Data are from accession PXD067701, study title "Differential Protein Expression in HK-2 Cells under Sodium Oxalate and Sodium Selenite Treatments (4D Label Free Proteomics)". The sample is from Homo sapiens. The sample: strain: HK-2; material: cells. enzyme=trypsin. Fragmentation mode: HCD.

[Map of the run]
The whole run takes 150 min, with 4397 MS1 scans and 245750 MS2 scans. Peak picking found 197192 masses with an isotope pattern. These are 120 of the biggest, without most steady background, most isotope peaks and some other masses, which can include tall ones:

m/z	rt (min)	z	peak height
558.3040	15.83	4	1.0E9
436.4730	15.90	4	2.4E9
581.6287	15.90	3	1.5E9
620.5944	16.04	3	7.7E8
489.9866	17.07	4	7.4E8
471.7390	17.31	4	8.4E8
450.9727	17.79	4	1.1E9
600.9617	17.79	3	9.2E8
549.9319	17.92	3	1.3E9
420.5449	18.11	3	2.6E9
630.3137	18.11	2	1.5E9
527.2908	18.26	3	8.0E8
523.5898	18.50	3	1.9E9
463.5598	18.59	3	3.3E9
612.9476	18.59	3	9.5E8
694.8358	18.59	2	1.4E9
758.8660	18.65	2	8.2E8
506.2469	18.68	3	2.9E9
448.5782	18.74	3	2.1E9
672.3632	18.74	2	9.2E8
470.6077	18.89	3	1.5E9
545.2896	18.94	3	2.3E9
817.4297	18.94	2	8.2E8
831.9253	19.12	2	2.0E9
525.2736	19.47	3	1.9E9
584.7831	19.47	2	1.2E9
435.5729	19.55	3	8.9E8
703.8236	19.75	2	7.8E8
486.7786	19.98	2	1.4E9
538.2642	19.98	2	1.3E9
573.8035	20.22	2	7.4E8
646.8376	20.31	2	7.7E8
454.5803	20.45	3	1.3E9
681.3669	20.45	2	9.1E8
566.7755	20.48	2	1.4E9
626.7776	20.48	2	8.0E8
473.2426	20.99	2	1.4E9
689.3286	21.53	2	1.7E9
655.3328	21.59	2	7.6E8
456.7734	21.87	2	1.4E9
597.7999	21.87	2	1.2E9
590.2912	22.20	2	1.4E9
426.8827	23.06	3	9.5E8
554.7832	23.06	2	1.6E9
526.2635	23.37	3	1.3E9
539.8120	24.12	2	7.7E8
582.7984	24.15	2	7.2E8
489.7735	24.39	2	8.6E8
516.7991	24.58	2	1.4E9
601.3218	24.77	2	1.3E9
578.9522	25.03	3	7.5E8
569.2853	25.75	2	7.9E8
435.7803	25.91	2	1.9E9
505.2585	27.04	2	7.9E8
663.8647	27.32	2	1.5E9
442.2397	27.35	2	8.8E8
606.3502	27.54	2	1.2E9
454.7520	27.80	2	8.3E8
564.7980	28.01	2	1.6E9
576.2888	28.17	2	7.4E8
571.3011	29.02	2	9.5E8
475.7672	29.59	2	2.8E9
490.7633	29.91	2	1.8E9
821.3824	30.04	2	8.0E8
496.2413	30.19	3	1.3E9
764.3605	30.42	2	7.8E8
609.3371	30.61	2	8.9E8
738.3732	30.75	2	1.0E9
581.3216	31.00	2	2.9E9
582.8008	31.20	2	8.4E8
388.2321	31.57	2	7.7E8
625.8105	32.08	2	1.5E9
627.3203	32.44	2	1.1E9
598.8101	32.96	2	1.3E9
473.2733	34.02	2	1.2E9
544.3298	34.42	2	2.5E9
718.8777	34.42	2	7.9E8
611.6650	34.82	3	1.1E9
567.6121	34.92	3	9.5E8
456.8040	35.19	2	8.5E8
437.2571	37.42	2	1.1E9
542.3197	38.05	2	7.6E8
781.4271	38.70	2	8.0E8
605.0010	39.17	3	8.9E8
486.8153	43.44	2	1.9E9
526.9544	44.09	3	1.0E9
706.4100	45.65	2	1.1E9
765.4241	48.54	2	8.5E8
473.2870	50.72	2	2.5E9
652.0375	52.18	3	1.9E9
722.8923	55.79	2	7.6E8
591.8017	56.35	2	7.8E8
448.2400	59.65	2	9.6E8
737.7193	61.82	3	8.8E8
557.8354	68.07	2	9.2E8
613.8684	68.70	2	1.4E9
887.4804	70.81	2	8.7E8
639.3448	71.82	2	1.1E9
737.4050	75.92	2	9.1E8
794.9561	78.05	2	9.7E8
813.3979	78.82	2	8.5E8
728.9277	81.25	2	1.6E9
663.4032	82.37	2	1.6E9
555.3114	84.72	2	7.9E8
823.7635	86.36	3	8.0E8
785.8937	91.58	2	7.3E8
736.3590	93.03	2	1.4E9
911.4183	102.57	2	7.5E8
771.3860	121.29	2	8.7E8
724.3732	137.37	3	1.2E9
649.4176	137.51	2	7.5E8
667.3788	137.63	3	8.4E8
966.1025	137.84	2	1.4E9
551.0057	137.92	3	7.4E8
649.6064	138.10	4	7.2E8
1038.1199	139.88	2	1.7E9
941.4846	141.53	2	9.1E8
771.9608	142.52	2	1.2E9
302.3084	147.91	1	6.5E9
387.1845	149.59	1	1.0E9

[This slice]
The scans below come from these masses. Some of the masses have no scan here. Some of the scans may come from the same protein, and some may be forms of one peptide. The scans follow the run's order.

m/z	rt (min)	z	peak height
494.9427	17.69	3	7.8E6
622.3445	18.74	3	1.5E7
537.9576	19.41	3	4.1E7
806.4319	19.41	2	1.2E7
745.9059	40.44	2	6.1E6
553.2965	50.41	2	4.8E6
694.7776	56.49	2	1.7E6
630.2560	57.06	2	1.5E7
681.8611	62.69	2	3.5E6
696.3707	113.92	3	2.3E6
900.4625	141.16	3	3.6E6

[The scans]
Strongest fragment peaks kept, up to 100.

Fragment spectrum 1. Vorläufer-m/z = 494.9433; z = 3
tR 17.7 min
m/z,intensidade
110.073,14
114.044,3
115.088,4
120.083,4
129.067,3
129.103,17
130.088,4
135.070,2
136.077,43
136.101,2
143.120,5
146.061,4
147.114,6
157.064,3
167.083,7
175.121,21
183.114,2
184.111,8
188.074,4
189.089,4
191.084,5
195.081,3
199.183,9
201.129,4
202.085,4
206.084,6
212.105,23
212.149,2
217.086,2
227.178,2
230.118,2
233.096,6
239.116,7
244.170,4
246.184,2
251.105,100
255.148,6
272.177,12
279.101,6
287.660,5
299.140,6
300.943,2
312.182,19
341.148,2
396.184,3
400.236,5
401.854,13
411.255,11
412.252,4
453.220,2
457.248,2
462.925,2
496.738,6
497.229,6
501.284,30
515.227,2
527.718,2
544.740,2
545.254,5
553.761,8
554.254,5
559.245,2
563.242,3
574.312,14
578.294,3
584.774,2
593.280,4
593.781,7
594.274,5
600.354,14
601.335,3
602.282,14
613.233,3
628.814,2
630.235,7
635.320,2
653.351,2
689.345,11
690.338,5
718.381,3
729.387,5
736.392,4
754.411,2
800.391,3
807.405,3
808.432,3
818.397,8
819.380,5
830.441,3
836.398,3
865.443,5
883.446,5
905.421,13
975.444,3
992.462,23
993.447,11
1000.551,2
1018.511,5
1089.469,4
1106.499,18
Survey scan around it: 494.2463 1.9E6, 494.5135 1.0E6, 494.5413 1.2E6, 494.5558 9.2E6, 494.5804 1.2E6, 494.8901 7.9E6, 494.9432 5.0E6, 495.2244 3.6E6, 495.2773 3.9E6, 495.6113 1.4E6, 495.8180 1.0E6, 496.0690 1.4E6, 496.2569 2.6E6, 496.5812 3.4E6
Interpreted peaks: 110.073: Imm-H; 175.121: y1; 199.183: a2; 227.178: b2; 255.148: y2-NH3; 272.177: y2; 400.236: y3; 457.248: y8-H2O^2; 501.284: y4; 578.294: y10^2; 600.354: y5; 628.814: y11^2; 653.351: b6; 729.387: y6; 736.392: b7-H2O; 754.411: b7; 830.441: y7; 865.443: b8-H2O; 883.446: b8; 1018.511: y9
Putative peptide: LLTHSTTEVTQPR - 0.99
Protein: General transcription factor II-I (GTF2I, P78347)

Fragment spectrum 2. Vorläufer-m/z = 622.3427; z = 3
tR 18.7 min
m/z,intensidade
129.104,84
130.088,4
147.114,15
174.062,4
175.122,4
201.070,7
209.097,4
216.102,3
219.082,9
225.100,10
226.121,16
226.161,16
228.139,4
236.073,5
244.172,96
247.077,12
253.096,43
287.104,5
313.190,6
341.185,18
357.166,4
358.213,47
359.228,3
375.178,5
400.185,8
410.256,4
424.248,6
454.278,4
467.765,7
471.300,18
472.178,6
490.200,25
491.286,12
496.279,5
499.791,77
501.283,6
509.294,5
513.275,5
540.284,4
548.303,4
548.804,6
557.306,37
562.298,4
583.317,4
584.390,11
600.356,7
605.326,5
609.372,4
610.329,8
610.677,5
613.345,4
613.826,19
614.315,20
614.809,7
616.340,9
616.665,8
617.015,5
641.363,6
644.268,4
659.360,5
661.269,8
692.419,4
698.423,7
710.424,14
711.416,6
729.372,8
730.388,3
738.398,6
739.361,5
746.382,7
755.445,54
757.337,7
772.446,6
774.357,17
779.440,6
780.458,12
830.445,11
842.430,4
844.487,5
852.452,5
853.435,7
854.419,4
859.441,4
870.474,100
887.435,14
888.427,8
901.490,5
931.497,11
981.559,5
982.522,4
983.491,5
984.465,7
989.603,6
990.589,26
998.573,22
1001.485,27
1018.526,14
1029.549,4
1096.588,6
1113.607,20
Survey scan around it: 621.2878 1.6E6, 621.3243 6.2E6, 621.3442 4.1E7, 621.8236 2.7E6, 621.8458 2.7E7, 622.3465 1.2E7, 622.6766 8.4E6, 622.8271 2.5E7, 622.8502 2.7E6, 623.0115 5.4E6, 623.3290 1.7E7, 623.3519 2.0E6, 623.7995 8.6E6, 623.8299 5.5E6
Against scan 1, this peptide measures about 382.20 Da heavier. The peaks in common include that scan's y1, y4, y5, y7 and y9. Shifted by that mass: scan 1's b2 to 609.372 (b5 here).
Interpreted peaks: 175.122: y1; 424.248: b7^2; 467.765: b8^2; 501.283: y4; 583.317: y5-NH3; 600.356: y5; 609.372: b5; 616.340: p-H2O^3; 616.665: p-NH3^3; 692.419: b6-H2O; 710.424: b6; 830.445: y7; 931.497: y8; 1001.485: y9-NH3; 1018.526: y9
Putative peptide: RPELLTHSTTEVTQPR - 0.90
Protein: General transcription factor II-I (GTF2I, P78347)

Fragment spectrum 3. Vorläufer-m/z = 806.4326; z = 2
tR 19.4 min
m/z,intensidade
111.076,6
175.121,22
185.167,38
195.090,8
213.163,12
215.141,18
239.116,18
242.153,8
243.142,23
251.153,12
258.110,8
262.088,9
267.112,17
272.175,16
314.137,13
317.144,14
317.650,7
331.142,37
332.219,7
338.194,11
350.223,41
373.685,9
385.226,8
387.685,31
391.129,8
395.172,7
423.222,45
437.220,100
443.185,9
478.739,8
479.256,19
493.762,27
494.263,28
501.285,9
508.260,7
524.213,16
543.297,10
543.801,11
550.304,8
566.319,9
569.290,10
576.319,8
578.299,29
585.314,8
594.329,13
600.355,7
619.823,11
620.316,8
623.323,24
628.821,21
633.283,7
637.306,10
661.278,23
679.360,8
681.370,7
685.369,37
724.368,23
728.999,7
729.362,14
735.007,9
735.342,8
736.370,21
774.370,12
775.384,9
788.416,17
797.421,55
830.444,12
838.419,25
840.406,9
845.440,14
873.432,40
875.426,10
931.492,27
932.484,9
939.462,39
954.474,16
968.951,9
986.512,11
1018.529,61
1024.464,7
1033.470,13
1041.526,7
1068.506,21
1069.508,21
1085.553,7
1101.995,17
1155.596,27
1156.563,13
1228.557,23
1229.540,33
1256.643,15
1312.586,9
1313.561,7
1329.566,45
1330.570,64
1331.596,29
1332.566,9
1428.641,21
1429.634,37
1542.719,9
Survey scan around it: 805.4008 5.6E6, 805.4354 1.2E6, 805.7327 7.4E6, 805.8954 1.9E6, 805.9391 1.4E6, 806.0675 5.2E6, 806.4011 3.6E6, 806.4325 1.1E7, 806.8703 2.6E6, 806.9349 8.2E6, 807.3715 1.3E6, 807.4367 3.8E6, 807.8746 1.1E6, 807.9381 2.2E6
Relative to scan 1, this peptide measures about 129.04 Da heavier. The peaks in common include that scan's y1, y2, y4, y5, y7, y9, y10^2 and y11^2.
Interpreted peaks: 175.121: y1; 215.141: a2; 243.142: b2; 272.175: y2; 501.285: y4; 569.290: y10-H2O^2; 576.319: b5-H2O; 578.299: y10^2; 594.329: b5; 600.355: y5; 619.823: y11-H2O^2; 620.316: y11-NH3^2; 628.821: y11^2; 681.370: b6; 685.369: y12^2; 797.421: p-H2O^2; 830.444: y7; 931.492: y8; 1018.529: y9; 1155.596: y10; 1256.643: y11
Putative peptide: ELLTHSTTEVTQPR - 0.99
Protein: General transcription factor II-I (GTF2I, P78347)

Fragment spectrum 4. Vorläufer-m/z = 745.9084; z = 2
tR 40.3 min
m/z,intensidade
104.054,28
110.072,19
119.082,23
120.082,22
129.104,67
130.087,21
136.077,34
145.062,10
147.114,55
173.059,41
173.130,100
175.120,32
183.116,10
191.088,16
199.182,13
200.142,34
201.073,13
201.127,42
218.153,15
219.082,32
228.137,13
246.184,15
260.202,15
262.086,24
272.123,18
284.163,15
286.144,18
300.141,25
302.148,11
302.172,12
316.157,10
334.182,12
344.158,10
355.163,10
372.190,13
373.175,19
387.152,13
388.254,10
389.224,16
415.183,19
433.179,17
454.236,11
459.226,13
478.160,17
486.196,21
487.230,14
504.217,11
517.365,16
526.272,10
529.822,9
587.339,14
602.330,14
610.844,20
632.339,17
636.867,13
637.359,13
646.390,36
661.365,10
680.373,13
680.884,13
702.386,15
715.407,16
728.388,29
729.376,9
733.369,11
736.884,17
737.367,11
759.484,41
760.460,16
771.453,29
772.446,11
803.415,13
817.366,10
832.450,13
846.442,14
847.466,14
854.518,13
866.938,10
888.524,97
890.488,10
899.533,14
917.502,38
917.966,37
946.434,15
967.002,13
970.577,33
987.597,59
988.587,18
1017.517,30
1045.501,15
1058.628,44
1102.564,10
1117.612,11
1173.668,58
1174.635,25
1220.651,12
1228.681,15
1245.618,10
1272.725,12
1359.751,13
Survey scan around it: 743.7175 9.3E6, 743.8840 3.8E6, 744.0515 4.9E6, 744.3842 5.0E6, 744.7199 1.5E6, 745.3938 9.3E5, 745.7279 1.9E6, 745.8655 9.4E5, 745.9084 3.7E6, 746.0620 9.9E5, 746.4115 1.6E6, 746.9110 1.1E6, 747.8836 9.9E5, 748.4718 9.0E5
Interpreted peaks: 104.054: Imm-M; 129.104: y1-H2O; 130.087: y1-NH3; 147.114: y1; 191.088: a2; 201.073: b2-H2O; 219.082: b2; 286.144: VDA internal; 300.141: b3-H2O; 373.175: SVDA internal; 433.179: b4; 486.196: b5-H2O; 504.217: b5; 529.822: y9^2; 587.339: y10^2; 636.867: y11^2; 646.390: y5; 680.373: y12^2; 759.484: y6; 888.524: y7; 970.577: y8-NH3; 987.597: y8; 1058.628: y9; 1173.668: y10; 1272.725: y11; 1359.751: y12
Putative peptide: MSVDAVEIETLRK - 0.99
Protein: General transcription factor II-I (GTF2I, P78347)

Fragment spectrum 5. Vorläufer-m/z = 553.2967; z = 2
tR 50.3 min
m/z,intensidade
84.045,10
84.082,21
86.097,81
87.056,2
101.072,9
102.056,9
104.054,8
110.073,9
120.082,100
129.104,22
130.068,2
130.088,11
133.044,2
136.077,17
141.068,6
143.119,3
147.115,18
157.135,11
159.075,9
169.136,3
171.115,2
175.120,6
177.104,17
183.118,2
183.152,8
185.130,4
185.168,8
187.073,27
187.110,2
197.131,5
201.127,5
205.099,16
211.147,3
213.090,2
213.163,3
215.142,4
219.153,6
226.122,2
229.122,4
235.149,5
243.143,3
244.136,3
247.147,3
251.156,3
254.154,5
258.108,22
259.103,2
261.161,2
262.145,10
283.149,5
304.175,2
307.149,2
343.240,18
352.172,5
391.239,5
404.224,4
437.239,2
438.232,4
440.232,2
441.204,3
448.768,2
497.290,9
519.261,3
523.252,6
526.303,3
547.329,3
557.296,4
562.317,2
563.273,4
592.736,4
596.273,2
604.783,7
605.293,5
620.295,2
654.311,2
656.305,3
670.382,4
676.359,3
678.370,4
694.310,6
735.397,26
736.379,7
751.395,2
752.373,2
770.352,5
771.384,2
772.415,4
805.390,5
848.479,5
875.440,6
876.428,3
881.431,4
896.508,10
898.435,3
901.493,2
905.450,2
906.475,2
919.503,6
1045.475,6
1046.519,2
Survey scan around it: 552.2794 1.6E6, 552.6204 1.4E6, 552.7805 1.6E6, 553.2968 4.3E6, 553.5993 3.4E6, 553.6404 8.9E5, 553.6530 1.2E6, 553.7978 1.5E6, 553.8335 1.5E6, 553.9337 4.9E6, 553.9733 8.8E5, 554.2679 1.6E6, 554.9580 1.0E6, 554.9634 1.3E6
Interpreted peaks: 84.045: Imm-E-H2O; 84.082: Imm-K-NH3; 86.097: Imm-L/I; 102.056: Imm-E; 104.054: Imm-M; 120.082: Imm-F; 129.104: y1-H2O; 130.088: y1-NH3; 143.119: IG-CO internal; 147.115: y1; 157.135: AI-CO internal; 159.075: a2; 169.136: PV-CO internal; 171.115: IG internal; 177.104: GF-CO internal; 185.130: AI internal; 187.073: b2; 197.131: PV internal; 205.099: GF internal; 258.108: b3; 343.240: y3; 547.329: y5; 678.370: y6; 735.397: y7; 848.479: y8; 919.503: y9
Putative peptide: GEAIGMGFPVK - 0.99
Protein: General transcription factor II-I (GTF2I, P78347)

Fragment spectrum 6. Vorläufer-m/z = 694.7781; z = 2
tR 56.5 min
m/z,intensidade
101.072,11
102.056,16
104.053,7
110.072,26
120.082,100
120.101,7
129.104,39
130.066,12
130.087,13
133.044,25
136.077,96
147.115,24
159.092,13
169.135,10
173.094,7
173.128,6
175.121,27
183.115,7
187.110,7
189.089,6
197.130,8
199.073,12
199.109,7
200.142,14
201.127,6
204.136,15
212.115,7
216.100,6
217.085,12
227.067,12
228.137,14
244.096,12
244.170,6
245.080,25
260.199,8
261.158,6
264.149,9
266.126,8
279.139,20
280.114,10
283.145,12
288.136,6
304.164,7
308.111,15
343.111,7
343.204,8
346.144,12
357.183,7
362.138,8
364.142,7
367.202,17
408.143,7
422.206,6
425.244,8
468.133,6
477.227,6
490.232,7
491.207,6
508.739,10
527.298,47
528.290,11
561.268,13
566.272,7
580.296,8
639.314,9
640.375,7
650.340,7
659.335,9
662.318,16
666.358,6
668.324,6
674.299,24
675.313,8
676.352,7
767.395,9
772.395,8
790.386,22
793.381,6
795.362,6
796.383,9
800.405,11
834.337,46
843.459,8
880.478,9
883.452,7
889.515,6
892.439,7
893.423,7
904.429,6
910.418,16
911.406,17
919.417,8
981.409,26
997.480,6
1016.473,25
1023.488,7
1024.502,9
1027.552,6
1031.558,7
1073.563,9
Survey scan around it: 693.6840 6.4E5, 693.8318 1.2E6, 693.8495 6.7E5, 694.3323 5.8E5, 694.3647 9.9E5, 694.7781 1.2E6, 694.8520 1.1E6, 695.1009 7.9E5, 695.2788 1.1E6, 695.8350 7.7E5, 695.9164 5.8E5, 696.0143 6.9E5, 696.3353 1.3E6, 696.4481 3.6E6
Interpreted peaks: 102.056: a1; 120.082: Imm-F; 129.104: y1-H2O; 130.087: y1-NH3; 133.044: Imm-C(cam); 136.077: Imm-Y; 147.115: y1; 187.110: y2-NH3; 204.136: y2; 217.085: a2; 227.067: b2-H2O; 245.080: b2; 367.202: y3; 408.143: b3; 491.207: y7^2; 674.299: y5; 834.337: y6; 981.409: y7
Putative peptide: EDYFC[+57.0215]FC[+57.0215]YGK - 0.99
Protein: General transcription factor II-I (GTF2I, P78347) (or a close relative)

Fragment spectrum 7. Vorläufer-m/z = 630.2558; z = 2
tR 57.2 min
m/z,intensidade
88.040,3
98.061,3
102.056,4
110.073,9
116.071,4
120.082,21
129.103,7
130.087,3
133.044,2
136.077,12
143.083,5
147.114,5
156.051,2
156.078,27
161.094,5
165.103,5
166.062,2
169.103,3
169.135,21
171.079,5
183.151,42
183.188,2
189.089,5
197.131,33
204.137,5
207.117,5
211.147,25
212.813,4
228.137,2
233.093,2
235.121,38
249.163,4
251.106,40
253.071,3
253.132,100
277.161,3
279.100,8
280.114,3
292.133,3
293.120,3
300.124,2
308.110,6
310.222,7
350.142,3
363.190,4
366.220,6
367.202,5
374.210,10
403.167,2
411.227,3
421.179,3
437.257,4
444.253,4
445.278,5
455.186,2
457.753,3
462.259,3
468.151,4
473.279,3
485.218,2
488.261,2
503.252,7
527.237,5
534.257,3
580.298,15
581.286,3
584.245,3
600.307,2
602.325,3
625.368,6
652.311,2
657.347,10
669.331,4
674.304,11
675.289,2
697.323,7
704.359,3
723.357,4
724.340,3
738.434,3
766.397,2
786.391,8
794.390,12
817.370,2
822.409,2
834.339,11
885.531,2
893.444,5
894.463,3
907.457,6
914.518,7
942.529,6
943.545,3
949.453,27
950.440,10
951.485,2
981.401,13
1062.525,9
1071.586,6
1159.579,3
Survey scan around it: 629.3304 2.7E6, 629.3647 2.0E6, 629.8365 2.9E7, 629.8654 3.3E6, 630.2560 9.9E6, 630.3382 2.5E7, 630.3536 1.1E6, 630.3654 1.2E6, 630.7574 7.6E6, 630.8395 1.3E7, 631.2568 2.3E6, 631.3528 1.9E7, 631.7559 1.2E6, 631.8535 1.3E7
Relative to scan 6, the neutral mass is about 129.04 Da lighter. Recurring here: scan 6's y1, y2, y3, y5, y6 and y7. Moved by the same mass: scan 6's b3 to 279.100 (b2 here).
Interpreted peaks: 88.040: a1; 120.082: Imm-F; 129.103: y1-H2O; 130.087: y1-NH3; 133.044: Imm-C(cam); 136.077: Imm-Y; 147.114: y1; 204.137: y2; 251.106: a2; 279.100: b2; 367.202: y3; 527.237: y4; 674.304: y5; 834.339: y6; 981.401: y7
Putative peptide: DYFC[+57.0215]FC[+57.0215]YGK - 0.95
Protein: General transcription factor II-I (GTF2I, P78347) (or a close relative)

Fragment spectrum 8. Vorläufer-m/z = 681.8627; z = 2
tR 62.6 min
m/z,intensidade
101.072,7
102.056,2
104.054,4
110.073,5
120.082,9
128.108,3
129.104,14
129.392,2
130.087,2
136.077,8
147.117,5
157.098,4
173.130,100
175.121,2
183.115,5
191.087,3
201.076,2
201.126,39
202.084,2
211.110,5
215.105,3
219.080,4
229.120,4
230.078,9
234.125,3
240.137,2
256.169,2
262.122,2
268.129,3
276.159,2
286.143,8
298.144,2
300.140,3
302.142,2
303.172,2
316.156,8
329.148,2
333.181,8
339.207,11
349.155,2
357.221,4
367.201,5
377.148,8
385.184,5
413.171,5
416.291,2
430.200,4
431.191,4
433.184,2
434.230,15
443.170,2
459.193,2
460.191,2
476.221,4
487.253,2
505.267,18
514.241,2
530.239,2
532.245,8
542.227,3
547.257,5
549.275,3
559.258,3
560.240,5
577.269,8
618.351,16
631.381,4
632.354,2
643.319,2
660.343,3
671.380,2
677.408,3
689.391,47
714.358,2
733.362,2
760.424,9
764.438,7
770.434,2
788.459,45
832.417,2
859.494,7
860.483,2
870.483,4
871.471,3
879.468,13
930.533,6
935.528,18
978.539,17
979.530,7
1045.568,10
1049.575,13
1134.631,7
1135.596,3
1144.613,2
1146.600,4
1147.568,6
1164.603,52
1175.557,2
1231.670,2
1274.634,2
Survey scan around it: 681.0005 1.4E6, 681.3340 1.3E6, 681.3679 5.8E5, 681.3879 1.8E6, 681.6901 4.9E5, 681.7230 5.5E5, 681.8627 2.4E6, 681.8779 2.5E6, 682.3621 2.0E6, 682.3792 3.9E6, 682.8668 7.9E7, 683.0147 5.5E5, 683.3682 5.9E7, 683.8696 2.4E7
Relative to scan 4, the neutral mass is about 128.09 Da lighter. Recurring here: scan 4's b2 and b4. Shifted by that mass: scan 4's y6 to 631.381 (y5 here), y7 to 760.424 (y6 here), y8 to 859.494 (y7 here), y9 to 930.533 (y8 here), y10 to 1045.568 (y9 here).
Interpreted peaks: 102.056: Imm-E; 104.054: Imm-M; 175.121: y1; 191.087: a2; 219.080: b2; 300.140: b3-H2O; 433.184: b4; 631.381: y5; 760.424: y6; 859.494: y7; 930.533: y8; 1045.568: y9; 1144.613: y10; 1231.670: y11
Putative peptide: MSVDAVEIETLR - 0.90
Protein: General transcription factor II-I (GTF2I, P78347)

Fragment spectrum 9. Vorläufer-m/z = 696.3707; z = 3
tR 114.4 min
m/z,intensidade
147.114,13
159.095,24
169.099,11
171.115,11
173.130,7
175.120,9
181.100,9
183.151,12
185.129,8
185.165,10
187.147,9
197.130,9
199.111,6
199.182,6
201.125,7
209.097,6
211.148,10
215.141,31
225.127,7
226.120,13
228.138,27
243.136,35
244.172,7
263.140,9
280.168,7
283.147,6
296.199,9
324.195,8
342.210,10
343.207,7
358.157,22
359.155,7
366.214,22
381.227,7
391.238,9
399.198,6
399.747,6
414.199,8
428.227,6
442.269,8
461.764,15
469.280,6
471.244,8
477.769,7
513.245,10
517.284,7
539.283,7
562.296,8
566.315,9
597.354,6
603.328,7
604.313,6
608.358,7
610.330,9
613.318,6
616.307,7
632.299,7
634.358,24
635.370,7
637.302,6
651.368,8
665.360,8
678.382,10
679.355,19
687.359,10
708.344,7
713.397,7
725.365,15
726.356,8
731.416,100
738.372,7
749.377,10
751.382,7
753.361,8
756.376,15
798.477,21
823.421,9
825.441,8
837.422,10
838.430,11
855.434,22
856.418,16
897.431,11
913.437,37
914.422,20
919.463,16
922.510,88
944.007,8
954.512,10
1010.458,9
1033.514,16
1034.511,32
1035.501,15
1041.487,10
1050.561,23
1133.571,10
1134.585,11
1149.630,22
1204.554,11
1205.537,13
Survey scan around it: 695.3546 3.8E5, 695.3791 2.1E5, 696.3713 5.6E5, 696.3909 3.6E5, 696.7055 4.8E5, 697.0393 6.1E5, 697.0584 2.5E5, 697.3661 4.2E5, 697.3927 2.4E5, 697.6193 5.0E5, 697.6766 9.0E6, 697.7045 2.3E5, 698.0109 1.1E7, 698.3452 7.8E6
Interpreted peaks: 147.114: y1; 187.147: a2; 197.130: b2-H2O; 215.141: b2; 366.214: y7^2; 442.269: b4; 634.358: y6; 713.397: y7-H2O; 731.416: y7; 738.372: b7-H2O; 756.376: b7; 823.421: y16^2; 837.422: b8-H2O; 838.430: b8-NH3; 855.434: b8; 919.463: y9; 954.512: b9; 1034.511: y10; 1133.571: y11
Putative peptide: ITINPGC[+57.0215]VVVDGMPPGVSFK - 0.99
Protein: General transcription factor II-I (GTF2I, P78347)

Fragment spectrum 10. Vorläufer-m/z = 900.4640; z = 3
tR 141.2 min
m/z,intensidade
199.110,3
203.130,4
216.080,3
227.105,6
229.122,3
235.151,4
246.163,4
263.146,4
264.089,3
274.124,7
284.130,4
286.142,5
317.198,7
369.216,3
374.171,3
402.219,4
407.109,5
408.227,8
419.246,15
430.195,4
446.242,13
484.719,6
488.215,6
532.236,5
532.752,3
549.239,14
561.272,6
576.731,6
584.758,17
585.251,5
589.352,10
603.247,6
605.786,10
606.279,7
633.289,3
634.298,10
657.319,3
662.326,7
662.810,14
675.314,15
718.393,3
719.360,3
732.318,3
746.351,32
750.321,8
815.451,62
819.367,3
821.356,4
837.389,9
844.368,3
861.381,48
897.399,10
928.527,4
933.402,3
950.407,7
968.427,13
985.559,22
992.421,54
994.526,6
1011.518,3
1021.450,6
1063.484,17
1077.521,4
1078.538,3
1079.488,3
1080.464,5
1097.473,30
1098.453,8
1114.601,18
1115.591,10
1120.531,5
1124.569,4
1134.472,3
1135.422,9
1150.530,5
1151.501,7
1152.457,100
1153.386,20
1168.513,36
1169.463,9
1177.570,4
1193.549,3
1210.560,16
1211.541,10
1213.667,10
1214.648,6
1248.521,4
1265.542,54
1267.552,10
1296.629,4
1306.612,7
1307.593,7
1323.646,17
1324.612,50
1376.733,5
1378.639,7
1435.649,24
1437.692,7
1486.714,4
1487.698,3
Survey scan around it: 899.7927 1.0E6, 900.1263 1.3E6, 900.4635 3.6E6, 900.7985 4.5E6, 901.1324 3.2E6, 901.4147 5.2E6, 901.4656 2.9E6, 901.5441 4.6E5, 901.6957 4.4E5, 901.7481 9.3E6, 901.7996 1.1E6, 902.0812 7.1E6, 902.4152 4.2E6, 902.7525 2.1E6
Interpreted peaks: 284.130: PEG internal; 286.142: VEG internal; 402.219: y3-NH3; 408.227: y7^2; 419.246: y3; 589.352: y5; 718.393: y6; 815.451: y7; 819.367: b7-H2O; 837.389: b7; 928.527: y8; 985.559: y9; 1063.484: b9; 1114.601: y10; 1210.560: b10; 1213.667: y11; 1306.612: b11-NH3; 1323.646: b11; 1376.733: y12; 1486.714: b12
Putative peptide: YPVFESNPEFLYVEGLPEGIPFR - 0.98
Protein: General transcription factor II-I (GTF2I, P78347)

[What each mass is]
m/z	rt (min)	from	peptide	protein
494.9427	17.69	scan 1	LLTHSTTEVTQPR	GTF2I
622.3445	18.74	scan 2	RPELLTHSTTEVTQPR	GTF2I
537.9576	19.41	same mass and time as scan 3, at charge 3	ELLTHSTTEVTQPR	GTF2I
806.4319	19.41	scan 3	ELLTHSTTEVTQPR	GTF2I
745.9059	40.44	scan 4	MSVDAVEIETLRK	GTF2I
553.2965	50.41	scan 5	GEAIGMGFPVK	GTF2I
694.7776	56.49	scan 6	EDYFC[+57.0215]FC[+57.0215]YGK	GTF2I (or a close relative)
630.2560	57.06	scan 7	DYFC[+57.0215]FC[+57.0215]YGK	GTF2I (or a close relative)
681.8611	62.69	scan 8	MSVDAVEIETLR	GTF2I
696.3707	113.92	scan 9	ITINPGC[+57.0215]VVVDGMPPGVSFK	GTF2I
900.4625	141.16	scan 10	YPVFESNPEFLYVEGLPEGIPFR	GTF2I

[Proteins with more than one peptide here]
- Scans 1, 2, 3, 4, 5, 6, 7, 8, 9 and 10: 10 peptides of General transcription factor II-I (GTF2I, P78347). These scans cover residues 102-114, 117-126, 540-555, 597-619, 881-891 and 897-916 of its 998 residues. 2 of the peptides could also come from a close relative.